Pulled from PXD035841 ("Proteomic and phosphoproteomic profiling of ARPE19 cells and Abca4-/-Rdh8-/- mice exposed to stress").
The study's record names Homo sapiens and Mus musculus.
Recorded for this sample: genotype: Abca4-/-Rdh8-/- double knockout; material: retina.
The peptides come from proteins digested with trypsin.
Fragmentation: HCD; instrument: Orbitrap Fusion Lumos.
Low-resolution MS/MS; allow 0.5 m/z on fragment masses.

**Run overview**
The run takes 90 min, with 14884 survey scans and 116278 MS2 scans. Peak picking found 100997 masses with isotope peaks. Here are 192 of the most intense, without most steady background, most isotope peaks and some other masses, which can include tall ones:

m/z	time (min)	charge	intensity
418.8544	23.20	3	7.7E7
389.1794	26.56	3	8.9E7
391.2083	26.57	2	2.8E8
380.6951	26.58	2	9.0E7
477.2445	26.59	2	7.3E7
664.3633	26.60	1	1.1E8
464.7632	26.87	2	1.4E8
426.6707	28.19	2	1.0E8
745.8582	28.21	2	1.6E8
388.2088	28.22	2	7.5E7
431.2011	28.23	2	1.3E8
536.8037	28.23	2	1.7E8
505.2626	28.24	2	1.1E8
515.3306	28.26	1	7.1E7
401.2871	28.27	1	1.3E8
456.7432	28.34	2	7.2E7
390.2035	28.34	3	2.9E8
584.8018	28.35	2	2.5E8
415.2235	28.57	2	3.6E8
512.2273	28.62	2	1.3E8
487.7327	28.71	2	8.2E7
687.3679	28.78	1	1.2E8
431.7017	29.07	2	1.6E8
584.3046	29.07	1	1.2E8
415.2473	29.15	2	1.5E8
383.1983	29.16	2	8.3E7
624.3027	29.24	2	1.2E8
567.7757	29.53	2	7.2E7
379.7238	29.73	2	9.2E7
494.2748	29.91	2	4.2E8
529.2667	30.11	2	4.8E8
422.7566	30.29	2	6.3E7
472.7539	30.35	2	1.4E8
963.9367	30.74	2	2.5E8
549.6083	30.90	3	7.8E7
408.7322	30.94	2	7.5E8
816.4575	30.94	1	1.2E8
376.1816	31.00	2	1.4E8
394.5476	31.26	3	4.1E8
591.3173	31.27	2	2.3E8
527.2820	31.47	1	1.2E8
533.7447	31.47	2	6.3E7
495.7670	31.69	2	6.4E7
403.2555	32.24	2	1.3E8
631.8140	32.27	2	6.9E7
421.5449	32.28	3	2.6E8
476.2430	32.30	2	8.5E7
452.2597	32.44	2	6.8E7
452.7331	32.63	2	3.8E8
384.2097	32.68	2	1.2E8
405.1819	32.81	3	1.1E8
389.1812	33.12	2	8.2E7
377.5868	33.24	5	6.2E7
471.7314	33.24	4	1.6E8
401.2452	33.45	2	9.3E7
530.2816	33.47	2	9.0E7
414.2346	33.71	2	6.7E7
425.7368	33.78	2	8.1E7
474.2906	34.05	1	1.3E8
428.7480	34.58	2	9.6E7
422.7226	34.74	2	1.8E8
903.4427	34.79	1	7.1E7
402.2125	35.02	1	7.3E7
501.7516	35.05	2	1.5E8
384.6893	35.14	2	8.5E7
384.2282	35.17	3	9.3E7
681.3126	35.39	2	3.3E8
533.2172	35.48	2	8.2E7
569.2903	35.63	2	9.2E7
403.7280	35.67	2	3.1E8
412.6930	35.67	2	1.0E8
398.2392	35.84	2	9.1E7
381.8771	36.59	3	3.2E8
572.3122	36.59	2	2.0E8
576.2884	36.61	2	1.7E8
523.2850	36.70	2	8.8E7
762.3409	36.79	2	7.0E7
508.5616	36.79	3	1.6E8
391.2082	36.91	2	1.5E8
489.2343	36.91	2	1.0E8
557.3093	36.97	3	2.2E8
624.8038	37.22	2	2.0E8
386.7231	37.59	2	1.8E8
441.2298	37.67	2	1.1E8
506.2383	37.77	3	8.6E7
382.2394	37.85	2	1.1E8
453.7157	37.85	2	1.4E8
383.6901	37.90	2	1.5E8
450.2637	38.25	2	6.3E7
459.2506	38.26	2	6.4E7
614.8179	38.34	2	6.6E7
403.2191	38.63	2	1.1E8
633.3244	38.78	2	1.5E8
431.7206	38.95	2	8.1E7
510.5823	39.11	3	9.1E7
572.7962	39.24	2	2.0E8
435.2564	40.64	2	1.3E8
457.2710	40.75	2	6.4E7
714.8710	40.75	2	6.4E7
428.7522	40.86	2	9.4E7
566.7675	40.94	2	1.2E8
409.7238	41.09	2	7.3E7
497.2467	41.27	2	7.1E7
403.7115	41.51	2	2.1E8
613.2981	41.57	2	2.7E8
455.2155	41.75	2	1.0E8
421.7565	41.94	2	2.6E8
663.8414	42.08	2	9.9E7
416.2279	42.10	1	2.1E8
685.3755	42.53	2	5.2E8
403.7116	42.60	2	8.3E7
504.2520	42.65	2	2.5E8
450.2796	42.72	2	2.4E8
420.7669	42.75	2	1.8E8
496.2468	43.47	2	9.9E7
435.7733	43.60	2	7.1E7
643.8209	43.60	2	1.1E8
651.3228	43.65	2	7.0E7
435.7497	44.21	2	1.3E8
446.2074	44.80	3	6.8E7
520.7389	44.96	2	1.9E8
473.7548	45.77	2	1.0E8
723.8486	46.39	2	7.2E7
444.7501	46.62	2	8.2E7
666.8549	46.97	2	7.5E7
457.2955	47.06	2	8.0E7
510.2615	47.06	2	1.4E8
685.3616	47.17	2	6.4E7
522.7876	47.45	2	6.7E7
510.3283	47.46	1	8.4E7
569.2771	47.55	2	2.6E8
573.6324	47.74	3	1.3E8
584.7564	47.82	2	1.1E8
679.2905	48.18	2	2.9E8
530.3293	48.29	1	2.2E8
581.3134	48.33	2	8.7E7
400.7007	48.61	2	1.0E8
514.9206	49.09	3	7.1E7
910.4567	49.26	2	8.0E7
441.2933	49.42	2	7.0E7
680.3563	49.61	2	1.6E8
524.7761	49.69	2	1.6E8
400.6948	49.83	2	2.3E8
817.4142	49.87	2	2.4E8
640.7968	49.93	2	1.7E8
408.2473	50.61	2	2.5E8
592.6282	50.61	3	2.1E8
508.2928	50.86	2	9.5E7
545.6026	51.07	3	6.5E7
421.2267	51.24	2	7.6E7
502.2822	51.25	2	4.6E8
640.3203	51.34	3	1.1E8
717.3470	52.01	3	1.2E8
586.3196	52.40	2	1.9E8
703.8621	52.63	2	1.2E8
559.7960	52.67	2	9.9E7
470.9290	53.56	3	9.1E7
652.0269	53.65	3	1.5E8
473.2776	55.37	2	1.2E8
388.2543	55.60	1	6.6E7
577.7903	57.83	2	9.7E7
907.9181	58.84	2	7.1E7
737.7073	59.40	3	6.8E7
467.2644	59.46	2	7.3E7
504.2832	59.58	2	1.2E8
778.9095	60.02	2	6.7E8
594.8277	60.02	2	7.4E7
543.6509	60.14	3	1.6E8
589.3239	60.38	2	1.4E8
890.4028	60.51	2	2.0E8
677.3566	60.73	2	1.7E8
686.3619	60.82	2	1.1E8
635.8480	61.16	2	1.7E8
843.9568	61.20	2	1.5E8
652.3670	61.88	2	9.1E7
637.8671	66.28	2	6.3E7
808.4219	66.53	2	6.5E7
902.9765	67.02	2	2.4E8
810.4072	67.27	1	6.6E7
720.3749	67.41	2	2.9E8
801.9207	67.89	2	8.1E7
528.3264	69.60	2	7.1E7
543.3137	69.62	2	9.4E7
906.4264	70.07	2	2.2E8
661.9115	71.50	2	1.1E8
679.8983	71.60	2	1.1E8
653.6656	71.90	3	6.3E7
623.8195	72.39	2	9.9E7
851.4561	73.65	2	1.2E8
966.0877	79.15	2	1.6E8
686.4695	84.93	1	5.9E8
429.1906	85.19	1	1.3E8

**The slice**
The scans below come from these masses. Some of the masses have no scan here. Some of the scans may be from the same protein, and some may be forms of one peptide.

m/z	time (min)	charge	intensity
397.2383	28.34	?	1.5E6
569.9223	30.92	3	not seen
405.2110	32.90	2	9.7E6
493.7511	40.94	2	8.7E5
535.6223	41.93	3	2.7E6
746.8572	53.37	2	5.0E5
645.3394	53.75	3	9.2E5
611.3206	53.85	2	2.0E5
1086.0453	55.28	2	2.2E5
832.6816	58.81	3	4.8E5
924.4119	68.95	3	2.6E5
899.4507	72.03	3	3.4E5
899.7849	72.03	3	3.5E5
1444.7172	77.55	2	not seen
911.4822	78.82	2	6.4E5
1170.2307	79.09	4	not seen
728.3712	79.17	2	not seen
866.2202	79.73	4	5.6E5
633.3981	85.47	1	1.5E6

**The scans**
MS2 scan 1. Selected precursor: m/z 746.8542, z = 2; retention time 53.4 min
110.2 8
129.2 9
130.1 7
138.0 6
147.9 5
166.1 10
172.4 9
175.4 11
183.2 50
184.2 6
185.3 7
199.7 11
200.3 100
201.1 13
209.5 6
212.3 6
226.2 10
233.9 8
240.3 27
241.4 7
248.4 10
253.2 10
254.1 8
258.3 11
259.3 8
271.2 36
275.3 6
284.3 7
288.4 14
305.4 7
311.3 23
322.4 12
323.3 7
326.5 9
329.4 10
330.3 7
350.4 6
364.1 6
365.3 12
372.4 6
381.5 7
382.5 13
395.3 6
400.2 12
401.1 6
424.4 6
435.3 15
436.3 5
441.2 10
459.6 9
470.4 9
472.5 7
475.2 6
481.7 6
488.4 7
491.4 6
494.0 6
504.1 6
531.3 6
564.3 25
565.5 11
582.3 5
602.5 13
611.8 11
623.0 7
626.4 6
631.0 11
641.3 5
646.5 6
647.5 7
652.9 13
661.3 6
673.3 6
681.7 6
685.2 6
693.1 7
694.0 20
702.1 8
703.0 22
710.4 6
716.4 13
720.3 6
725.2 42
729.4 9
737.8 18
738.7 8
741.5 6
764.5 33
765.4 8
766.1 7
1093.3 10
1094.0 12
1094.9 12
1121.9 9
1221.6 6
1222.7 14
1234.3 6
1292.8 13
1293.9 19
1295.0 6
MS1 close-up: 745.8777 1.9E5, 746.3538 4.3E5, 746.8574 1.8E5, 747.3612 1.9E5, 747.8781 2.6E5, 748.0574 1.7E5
Fragment annotation:
175.4: y1 +R
322.4: y2 +F
435.3: y3 +L
564.3: y4 +E
764.5: y6 +AE
1222.7: y10
611.8: y10++
1293.9: y11 +A
647.5: y11++
200.3: b2 +AQ
271.2: b3 +A
400.2: b4 +Q(deam)
729.4: b7 +AEE
183.2: b2-NH3
253.2: b3-H2O
582.3: b6-H2O
172.4: a2
372.4: a4
737.8: prec-H2O++
436.3: y3 iso1
765.4: y6 iso1
1295.0: y11 iso1
Candidate peptides:
* AQAQ(deam)AEEAEELFR - 90%
* AQAQAEEAEELFR isolated at M+1 - 5%
The extra dalton could be deamidation or an isotope peak.

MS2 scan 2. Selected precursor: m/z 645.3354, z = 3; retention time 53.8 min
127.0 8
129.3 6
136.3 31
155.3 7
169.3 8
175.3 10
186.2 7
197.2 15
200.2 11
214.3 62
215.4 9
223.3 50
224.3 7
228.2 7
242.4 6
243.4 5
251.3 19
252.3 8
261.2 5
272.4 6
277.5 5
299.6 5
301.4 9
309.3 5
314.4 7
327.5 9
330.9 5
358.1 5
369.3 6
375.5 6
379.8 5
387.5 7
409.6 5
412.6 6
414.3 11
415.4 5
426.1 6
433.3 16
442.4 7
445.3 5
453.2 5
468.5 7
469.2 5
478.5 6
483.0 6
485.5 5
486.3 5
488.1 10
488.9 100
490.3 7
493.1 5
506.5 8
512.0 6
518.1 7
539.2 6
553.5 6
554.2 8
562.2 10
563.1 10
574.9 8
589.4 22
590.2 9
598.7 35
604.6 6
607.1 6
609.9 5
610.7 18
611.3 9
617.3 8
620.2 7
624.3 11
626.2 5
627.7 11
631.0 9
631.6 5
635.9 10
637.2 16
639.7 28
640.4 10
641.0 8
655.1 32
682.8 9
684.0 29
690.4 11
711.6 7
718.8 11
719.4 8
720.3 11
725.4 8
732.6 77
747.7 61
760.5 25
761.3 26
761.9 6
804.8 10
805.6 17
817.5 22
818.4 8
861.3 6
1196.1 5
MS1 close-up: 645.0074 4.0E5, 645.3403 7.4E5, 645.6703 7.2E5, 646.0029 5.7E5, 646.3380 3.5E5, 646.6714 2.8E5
Fragment annotation:
175.3: y1 +R
387.5: y3 +IV
553.5: y11++
760.5: y15++
251.3: b2 +SY
414.3: b3 +Y
805.6: y7-H2O
453.2: b4-H2O
223.3: a2
637.2: a6
136.3: imm. Y
Candidate peptides:
* SYYGPPYAGPGVTHVIVR isolated at M+1 - 30%

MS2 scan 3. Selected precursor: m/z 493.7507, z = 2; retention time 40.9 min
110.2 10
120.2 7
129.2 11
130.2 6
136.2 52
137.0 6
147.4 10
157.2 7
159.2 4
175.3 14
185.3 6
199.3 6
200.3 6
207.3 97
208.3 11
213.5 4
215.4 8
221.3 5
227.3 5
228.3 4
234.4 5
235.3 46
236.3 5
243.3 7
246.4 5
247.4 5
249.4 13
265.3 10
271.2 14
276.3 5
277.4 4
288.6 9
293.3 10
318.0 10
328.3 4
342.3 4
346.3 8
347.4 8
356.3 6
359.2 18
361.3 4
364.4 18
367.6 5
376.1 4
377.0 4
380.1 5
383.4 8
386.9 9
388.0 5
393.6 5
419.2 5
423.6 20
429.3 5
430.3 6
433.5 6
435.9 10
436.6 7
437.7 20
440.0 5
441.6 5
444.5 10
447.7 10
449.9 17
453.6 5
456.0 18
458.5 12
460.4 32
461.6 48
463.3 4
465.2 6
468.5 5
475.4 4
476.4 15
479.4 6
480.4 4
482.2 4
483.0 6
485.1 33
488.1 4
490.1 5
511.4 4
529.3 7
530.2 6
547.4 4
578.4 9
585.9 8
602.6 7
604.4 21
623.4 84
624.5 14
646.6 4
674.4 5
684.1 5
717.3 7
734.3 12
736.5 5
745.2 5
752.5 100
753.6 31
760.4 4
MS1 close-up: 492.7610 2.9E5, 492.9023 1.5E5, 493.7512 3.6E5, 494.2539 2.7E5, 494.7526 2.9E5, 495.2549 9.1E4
Fragment annotation:
175.3: y1 +R
359.2: y3 +AI
460.4: y4 +T
623.4: y5 +Y
752.5: y6 +E
458.5: y7++ +Y
235.3: b2 +AY
364.4: b3 +E
271.2: y2-NH3
346.3: b3-H2O
207.3: a2
485.1: prec-H2O++
136.2: imm. Y
624.5: y5 iso1
753.6: y6 iso1
Candidate peptides:
* AYEYTAIR - 99%

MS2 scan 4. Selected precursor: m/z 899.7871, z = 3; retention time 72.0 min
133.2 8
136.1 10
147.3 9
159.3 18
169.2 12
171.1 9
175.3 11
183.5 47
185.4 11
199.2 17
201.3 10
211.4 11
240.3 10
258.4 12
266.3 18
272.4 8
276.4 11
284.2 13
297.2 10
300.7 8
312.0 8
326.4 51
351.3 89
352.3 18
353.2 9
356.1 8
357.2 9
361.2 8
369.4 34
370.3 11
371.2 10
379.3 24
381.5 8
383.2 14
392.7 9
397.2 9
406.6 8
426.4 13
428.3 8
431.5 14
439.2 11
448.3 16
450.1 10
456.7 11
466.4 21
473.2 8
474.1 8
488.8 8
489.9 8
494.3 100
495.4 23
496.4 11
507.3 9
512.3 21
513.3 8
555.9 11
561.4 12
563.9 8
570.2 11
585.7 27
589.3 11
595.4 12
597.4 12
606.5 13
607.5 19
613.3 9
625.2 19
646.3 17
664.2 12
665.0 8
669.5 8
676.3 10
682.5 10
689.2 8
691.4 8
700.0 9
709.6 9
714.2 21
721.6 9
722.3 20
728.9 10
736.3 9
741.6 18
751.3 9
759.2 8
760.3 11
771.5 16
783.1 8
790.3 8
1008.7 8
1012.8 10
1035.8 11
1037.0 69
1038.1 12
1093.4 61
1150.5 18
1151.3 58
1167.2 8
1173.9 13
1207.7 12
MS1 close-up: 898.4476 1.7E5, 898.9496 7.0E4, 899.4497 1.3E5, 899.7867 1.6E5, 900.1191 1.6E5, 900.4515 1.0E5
Fragment annotation:
147.3: y1 +K
276.4: y2 +E
741.6: y6
1012.8: y9 +TAV
714.2: y12++ +DWI
771.5: y13++ +D
1037.0: y18++
1093.4: y19++ +L
284.2: b3 +EGP
397.2: b4 +I
512.3: b5 +D
682.5: b7 +LG
169.2: b2-H2O
266.3: b3-H2O
379.3: b4-H2O
494.3: b5-H2O
495.4: b5-H2O iso1
513.3: b5 iso1
Candidate peptides:
* EGPIDLGAC(cam)NQDDWITAVRPVIEK isolated at M+1 - 50%
* EGPIDLGAC(cam)N(deam)QDDWITAVRPVIEK - 20%
* EGPIDLGAC(cam)NQ(deam)DDWITAVRPVIEK - 15%

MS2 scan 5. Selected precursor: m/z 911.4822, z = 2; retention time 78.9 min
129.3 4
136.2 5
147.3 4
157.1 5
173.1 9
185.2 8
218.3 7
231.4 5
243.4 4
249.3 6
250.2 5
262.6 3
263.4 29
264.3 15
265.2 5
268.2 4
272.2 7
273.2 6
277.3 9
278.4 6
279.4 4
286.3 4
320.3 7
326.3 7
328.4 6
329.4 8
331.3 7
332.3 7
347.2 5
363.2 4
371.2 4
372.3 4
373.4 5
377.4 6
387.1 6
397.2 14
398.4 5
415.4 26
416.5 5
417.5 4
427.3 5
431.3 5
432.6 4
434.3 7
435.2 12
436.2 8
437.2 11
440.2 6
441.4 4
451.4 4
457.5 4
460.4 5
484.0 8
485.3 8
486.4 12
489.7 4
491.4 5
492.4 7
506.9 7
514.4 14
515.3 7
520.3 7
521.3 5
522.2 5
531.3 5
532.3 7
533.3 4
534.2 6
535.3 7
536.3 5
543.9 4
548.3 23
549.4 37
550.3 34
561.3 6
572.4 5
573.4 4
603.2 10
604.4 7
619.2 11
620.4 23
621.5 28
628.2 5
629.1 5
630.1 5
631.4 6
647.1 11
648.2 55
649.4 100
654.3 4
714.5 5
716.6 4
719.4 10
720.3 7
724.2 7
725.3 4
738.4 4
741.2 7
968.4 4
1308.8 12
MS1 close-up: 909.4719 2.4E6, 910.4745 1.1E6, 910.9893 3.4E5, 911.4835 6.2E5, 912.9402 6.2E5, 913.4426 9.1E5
Fragment annotation:
147.3: y1 +K
218.3: y2 +A
347.2: y3 +E
460.4: y4 +L
561.3: y5 +T
648.2: y6 +S
719.4: y7 +A
1308.8: y12
185.2: b2 +SP
286.3: b3 +T
415.4: b4 +E
514.4: b5 +V
631.4: y6-NH3
268.2: b3-H2O
397.2: b4-H2O
486.4: a5
714.5: a7
398.4: b4-H2O iso1
416.5: b4 iso1
Candidate peptides:
* SPTEVN(deam)LLTFASTLEAK - 35%

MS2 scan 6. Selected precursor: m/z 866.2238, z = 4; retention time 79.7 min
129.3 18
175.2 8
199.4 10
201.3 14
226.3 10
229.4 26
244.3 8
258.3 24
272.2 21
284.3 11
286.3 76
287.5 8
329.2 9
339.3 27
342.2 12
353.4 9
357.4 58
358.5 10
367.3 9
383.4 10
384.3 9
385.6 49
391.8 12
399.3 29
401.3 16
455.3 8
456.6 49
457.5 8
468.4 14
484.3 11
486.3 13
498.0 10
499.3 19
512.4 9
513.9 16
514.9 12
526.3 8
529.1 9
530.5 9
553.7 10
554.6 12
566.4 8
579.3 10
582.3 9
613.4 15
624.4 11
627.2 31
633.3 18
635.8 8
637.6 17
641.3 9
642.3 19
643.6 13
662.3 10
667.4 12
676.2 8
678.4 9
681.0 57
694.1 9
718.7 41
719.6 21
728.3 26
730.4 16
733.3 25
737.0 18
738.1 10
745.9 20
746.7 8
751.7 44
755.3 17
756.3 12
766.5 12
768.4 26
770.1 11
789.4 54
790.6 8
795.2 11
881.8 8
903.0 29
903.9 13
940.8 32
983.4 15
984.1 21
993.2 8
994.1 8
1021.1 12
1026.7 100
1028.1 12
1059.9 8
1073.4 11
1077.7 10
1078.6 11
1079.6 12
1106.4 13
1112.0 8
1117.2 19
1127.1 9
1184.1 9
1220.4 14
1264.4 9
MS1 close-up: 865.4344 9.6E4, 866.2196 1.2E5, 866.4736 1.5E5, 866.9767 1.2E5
Fragment annotation:
175.2: y1 +R
329.2: y3 +PG
456.6: y8++
1026.7: y9 +D
627.2: y11++ +LI
1021.1: y18++
1184.1: y21++ +LVI
1059.9: y28+++
229.4: b2 +ID
286.3: b3 +G
385.6: b4 +V
468.4: y4-NH3
367.3: b4-H2O
624.4: b6-H2O
201.3: a2
258.3: a3
Candidate peptides:
* IDGVEQLNNILVIGM(ox)TN(deam)RPDLIDEALLRPGR - 45%
* IDGVEQLNNILVIGM(ox)TNRPDLIDEALLRPGR isolated at M+1 - 10%
The extra dalton could be deamidation or an isotope peak.

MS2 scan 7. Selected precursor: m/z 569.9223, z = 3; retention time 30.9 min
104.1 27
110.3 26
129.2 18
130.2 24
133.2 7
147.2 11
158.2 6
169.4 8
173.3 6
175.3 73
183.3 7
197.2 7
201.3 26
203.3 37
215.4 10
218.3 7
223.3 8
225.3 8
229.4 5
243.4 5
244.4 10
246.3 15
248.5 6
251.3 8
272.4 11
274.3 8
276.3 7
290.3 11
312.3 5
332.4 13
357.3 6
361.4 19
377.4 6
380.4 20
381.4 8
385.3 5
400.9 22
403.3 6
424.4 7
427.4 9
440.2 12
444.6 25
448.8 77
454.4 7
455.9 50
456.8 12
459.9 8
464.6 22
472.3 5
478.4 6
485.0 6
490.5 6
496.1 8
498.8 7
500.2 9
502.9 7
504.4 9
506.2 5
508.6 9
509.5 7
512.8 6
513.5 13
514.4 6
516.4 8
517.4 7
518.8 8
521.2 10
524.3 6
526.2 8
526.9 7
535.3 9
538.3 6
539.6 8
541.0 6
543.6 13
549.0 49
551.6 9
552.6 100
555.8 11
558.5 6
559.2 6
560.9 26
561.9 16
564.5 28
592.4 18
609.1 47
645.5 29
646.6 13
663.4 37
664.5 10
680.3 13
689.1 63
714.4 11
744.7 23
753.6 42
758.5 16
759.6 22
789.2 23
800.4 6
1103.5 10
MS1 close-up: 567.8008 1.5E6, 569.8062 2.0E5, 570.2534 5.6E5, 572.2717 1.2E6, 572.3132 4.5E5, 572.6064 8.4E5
Fragment annotation:
175.3: y1 +R
276.3: y2 +T
377.4: y3 +T
464.6: y4 +S
592.4: y5 +Q
663.4: y6 +A
800.4: y7 +H
400.9: y7++
444.6: y8++ +S
1103.5: y10 +SE
552.6: y10++
609.1: y11++ +L
689.1: y12++ +C(cam)
753.6: y13++ +E
789.2: y14++ +A
203.3: b2 +MA
332.4: b3 +E
645.5: y6-H2O
758.5: b14-H2O++
104.1: imm. M
110.3: imm. H
646.6: y6-H2O iso1
664.5: y6 iso1
Candidate peptides:
* MAEC(cam)LSESHAQSTTR - 99%

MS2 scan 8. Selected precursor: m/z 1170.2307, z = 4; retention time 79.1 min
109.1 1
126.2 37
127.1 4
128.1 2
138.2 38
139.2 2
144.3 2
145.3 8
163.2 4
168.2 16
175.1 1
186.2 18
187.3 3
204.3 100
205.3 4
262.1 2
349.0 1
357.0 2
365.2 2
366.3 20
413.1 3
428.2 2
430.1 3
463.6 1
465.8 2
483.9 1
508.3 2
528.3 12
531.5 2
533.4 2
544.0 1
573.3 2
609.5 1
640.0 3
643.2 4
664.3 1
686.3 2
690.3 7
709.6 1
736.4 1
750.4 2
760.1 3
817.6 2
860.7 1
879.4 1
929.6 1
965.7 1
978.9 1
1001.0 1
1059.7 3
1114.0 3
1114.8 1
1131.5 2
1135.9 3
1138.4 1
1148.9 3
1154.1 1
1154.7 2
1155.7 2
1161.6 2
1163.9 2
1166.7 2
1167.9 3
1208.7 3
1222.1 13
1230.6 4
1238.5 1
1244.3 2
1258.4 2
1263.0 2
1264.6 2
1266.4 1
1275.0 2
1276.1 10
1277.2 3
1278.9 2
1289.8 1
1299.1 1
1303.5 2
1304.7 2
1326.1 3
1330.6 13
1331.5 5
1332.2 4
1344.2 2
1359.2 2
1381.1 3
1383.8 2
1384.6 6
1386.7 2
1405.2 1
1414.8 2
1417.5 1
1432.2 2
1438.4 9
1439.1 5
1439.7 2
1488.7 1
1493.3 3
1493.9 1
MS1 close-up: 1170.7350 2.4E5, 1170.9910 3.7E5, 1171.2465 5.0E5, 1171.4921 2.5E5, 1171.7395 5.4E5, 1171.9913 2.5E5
Fragment annotation: none made
Candidate peptides: unidentified

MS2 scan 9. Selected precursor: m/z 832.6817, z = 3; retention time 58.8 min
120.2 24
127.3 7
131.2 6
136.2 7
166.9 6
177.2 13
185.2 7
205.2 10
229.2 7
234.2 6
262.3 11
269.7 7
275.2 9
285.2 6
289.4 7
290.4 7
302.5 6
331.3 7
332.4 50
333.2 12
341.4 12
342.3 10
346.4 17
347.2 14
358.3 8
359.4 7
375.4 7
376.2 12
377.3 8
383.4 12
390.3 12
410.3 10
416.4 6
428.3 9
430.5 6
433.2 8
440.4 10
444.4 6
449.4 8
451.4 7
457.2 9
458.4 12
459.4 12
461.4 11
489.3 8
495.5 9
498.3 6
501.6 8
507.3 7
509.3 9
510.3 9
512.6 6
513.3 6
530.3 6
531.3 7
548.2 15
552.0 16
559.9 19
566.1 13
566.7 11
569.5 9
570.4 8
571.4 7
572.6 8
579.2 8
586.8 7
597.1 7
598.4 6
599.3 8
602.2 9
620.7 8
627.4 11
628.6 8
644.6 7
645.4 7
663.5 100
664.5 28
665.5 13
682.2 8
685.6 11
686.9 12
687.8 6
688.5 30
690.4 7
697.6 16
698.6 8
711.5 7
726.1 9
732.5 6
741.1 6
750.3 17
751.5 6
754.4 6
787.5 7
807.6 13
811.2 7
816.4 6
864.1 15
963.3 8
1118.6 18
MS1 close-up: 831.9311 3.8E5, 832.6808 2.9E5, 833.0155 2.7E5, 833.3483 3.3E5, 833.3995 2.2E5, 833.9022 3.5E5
Fragment annotation:
346.4: y4
509.3: y5 +Y
566.1: y6 +G
663.5: y7 +P
332.4: y7++
750.3: y8 +S
205.2: b2 +GF
262.3: b3 +G
711.5: b7
579.2: b6-H2O
177.2: a2
234.2: a3
120.2: imm. F
136.2: imm. Y
664.5: y7 iso1
751.5: y8 iso1
Candidate peptides:
* GFGDGYNGYGGGPGGGN(deam)FGGSPGYGGGR - 45%
* GFGDGYN(deam)GYGGGPGGGNFGGSPGYGGGR - 40%
The peaks do not settle the modification site.

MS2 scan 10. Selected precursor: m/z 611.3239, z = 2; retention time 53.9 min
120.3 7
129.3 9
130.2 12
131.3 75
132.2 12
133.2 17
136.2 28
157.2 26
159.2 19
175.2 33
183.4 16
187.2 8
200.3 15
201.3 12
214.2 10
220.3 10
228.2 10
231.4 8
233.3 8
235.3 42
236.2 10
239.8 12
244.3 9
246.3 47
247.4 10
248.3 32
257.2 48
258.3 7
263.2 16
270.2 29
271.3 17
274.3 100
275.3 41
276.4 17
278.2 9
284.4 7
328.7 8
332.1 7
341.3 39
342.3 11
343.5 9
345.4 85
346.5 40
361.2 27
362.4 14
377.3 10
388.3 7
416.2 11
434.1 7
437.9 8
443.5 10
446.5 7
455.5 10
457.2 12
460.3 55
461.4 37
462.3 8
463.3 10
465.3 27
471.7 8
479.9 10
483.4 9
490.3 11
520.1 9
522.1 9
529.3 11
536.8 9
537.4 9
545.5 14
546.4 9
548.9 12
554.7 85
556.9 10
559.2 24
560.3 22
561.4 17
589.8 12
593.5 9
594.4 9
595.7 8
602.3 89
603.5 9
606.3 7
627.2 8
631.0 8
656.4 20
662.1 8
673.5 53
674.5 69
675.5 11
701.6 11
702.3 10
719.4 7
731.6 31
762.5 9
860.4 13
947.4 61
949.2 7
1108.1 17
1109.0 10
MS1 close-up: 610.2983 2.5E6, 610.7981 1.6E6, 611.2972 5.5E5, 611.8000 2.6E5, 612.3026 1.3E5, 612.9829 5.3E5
Fragment annotation:
175.2: y1 +R
274.3: y2 +V
361.2: y3 +S
460.3: y4 +V
673.5: y6 +GR
606.3: b7
762.5: b8 +R
157.2: y1-H2O
257.2: y2-NH3
656.4: y6-NH3
248.3: a3
434.1: a5
602.3: prec-H2O++
Candidate peptides:
* GAM(ox)SVSGRVSVR - 99%

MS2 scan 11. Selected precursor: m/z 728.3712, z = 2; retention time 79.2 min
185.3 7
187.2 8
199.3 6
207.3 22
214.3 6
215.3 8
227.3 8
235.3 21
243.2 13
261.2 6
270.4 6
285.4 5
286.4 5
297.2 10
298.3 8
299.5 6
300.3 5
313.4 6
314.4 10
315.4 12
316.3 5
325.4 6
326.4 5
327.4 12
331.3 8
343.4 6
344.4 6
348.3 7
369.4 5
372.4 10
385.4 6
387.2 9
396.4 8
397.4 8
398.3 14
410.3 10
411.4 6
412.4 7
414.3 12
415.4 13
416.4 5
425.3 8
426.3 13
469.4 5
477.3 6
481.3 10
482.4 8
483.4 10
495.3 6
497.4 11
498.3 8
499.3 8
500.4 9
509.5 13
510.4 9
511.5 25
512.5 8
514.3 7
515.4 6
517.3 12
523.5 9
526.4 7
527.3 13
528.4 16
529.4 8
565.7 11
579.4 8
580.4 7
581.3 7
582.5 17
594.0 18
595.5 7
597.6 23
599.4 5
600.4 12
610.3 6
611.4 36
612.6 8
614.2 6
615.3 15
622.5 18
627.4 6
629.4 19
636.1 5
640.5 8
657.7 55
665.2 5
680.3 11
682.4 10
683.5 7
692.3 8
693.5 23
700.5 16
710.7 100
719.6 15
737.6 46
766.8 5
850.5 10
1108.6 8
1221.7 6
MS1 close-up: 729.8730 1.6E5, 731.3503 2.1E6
Fragment annotation:
331.3: y3 +GVR
517.3: y4 +W
680.3: y5 +Y
737.6: y6 +G
850.5: y7 +L
1221.7: y10 +LEE
611.4: y10++
235.3: b2 +SF
348.3: b3 +L
477.3: b4 +E
314.4: y3-NH3
500.4: y4-NH3
207.3: a2
Candidate peptides:
* SFLEELGYWGVR - 99%

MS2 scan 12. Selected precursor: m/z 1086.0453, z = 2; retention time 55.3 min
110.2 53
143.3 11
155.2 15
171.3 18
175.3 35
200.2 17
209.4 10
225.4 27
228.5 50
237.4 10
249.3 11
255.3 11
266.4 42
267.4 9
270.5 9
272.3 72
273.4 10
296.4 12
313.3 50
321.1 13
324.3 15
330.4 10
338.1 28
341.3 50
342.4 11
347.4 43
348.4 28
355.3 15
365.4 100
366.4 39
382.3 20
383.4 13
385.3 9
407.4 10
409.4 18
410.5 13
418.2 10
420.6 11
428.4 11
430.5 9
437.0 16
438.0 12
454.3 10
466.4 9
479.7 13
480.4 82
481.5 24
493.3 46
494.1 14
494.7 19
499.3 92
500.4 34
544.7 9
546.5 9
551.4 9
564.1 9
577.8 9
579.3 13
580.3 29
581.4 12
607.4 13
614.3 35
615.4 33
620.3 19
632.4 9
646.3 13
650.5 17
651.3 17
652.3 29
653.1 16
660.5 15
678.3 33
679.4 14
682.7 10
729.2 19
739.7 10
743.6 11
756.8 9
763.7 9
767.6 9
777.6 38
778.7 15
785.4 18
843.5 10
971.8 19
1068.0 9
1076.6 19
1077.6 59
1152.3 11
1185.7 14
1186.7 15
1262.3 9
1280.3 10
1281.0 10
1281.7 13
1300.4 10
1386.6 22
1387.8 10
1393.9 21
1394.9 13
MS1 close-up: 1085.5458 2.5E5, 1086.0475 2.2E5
Fragment annotation:
175.3: y1 +R
338.1: y2 +Y
409.4: y3 +A
480.4: y4 +A
652.3: y6 +GD
1281.7: y11
171.3: b2 +AV
228.5: b3 +G
341.3: b4 +L
454.3: b5 +I
678.3: b7 +SH
777.6: b8 +V
660.5: b7-H2O
143.3: a2
200.2: a3
313.3: a4
650.5: a7
110.2: imm. H
481.5: y4 iso1
679.4: b7 iso1
778.7: b8 iso1
Candidate peptides:
* AVGLISHVLEQ(deam)NQEGDAAYR - 30%
* AVGLISHVLEQN(deam)QEGDAAYR - 25%
* AVGLISHVLEQNQ(deam)EGDAAYR - 20%
* AVGLISHVLEQNQEGDAAYR isolated at M+1 - 15%

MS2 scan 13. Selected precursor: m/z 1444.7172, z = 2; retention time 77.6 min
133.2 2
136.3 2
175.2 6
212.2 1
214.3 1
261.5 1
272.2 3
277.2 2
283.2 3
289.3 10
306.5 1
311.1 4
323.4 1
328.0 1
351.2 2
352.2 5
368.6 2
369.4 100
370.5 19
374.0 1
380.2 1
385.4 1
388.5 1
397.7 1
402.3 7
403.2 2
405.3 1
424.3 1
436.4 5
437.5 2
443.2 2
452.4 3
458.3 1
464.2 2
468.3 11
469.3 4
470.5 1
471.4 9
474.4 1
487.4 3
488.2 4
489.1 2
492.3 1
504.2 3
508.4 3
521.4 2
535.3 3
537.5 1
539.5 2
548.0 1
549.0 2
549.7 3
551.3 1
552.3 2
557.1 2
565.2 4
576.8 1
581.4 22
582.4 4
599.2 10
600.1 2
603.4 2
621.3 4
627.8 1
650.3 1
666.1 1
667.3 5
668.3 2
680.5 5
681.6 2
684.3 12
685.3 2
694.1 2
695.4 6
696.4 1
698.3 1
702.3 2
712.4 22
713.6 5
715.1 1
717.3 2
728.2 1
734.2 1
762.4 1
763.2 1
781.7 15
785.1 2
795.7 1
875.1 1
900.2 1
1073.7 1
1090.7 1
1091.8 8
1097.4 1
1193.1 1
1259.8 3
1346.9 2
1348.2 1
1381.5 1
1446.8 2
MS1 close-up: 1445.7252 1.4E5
Fragment annotation:
175.2: y1 +R
272.2: y2 +P
369.4: y3 +P
468.3: y4 +V
680.5: y6 +VL
781.7: y7 +T
1259.8: y11
311.1: b2 +YF
471.4: b3 +C(cam)
599.2: b4 +Q
712.4: b5 +L
1091.8: b8 +YTD
351.2: y3-H2O
352.2: y3-NH3
695.4: b5-NH3
283.2: a2
443.2: a3
684.3: a5
581.4: y5 or b4-H2O
370.5: y3 iso1
469.3: y4 iso1
600.1: b4 iso1
681.6: y6 iso1
696.4: b5-NH3 iso1
713.6: b5 iso1
Candidate peptides:
* YFC(cam)QLYTDPPQESYTTITVLVPPR - 99%

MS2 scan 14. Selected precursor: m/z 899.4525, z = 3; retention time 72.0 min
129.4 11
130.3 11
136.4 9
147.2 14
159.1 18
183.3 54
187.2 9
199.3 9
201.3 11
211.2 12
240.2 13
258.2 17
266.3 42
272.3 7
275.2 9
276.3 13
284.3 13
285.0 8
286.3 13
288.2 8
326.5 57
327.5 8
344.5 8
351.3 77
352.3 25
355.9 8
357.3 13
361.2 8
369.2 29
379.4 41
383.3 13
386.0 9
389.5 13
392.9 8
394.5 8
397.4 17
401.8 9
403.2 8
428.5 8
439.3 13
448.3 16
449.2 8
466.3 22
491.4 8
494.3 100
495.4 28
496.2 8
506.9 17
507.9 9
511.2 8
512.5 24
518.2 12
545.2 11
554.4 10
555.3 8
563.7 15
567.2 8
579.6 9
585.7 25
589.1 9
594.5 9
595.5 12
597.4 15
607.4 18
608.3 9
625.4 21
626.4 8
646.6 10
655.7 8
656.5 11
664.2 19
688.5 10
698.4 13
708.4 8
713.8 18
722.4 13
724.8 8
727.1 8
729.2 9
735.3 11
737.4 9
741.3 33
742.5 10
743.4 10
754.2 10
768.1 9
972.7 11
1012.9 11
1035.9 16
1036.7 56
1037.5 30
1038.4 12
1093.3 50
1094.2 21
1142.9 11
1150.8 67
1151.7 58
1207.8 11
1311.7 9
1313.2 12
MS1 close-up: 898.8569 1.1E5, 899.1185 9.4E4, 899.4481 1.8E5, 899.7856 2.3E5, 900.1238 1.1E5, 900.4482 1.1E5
Fragment annotation:
147.2: y1 +K
276.3: y2 +E
389.5: y3 +I
741.3: y6 +RPV
1012.9: y9 +TAV
563.7: y10++ +I
1311.7: y11 +W
972.7: y16++
1036.7: y18++ +GA
1093.3: y19++ +L
1150.8: y20++ +D
187.2: b2 +EG
284.3: b3 +P
397.4: b4 +I
512.5: b5 +D
625.4: b6 +L
266.3: b3-H2O
379.4: b4-H2O
494.3: b5-H2O
607.4: b6-H2O
495.4: b5-H2O iso1
608.3: b6-H2O iso1
626.4: b6 iso1
Candidate peptides:
* EGPIDLGAC(cam)NQDDWITAVRPVIEK - 99%

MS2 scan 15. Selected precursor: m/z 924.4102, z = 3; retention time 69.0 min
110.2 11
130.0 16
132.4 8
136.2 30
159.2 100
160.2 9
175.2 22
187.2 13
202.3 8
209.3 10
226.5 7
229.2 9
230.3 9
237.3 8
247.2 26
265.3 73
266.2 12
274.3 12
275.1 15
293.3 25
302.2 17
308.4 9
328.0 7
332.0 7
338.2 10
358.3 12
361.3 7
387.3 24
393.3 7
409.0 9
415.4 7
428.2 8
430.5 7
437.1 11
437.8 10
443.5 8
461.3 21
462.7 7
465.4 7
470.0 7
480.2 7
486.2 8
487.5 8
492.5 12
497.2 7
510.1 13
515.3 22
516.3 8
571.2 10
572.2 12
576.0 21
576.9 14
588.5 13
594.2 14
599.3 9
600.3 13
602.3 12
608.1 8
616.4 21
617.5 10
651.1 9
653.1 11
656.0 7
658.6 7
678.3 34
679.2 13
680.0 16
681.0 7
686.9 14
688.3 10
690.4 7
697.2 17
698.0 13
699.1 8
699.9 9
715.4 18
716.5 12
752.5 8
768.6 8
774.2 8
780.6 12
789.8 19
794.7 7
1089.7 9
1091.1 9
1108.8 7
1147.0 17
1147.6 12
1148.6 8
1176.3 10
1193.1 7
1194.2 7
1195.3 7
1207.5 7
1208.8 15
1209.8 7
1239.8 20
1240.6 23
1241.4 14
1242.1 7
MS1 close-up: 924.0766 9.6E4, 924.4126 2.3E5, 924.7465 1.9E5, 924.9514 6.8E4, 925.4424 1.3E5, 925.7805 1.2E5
Fragment annotation:
175.2: y1 +R
274.3: y2 +V
387.3: y3 +L
789.8: y13++
1089.7: y18++
1147.0: y19++ +D
293.3: b2 +EY
594.2: b4 +WD
1193.1: b19++
265.3: a2
110.2: imm. H
136.2: imm. Y
159.2: imm. W
Candidate peptides:
* EYWDYEAHVPSWGNQDDYQ(deam)LVR - 35%
* EYWDYEAHVPSWGN(deam)QDDYQLVR - 30%
* EYWDYEAHVPSWGNQ(deam)DDYQLVR - 15%
* EYWDYEAHVPSWGNQDDYQLVR isolated at M+1 - 5%

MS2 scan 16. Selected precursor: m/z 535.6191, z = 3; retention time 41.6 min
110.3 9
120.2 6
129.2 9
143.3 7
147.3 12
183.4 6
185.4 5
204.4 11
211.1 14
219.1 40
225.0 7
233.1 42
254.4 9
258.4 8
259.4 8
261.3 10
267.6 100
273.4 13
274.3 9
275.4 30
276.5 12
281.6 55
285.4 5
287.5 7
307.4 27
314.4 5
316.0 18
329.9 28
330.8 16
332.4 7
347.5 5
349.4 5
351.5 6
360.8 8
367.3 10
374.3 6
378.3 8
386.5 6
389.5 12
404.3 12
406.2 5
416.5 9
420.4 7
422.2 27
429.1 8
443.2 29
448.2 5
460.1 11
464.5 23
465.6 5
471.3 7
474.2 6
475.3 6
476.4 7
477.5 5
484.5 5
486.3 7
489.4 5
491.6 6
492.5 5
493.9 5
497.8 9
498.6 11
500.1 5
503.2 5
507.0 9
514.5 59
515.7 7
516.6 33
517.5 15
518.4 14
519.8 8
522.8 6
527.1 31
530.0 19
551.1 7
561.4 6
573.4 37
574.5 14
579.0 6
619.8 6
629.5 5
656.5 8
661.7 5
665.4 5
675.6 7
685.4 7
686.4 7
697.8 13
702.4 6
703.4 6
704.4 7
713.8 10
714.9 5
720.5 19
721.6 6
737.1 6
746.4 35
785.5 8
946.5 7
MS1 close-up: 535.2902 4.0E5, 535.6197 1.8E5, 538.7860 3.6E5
Fragment annotation: none made
Candidate peptides: no confident match

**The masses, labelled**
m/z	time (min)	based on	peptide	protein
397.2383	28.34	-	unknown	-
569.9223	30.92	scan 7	MAEC(cam)LSESHAQSTTR	Kcnv2
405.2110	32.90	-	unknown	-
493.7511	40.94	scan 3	AYEYTAIR	Kcnv2
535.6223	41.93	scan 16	unknown	-
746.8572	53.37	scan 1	AQAQ(deam)AEEAEELFR	Kcnv2
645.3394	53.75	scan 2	SYYGPPYAGPGVTHVIVR isolated at M+1 (only a guess)	Plekhb1 (or a close relative), if the peptide is right
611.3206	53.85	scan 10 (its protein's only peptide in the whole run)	GAM(ox)SVSGRVSVR	LAMA5 (rests on one peptide)
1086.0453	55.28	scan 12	AVGLISHVLEQ(deam)NQEGDAAYR (modification uncertain)	Auh
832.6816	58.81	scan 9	GFGDGYNGYGGGPGGGN(deam)FGGSPGYGGGR (site uncertain)	Hnrnpa2b1
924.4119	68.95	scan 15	EYWDYEAHVPSWGNQDDYQ(deam)LVR (modification uncertain)	Csnk2a2
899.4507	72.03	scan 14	EGPIDLGAC(cam)NQDDWITAVRPVIEK	Uchl5
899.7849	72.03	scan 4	EGPIDLGAC(cam)NQDDWITAVRPVIEK isolated at M+1 (modification uncertain)	Uchl5
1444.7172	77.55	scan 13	YFC(cam)QLYTDPPQESYTTITVLVPPR	Cadm1
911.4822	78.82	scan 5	SPTEVN(deam)LLTFASTLEAK (only a guess)	Prom1, if the peptide is right
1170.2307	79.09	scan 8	unknown	-
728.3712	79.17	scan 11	SFLEELGYWGVR	Kcnv2
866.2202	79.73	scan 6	IDGVEQLNNILVIGM(ox)TN(deam)RPDLIDEALLRPGR (only a guess)	Nsf, if the peptide is right
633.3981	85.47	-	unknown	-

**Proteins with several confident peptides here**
- Scans 1, 3, 7 and 11: 4 peptides of Potassium voltage-gated channel subfamily V member 2 (Kcnv2, Q8CFS6). These scans cover residues 188-199, 230-242, 522-529 and 545-559 of its 562 residues.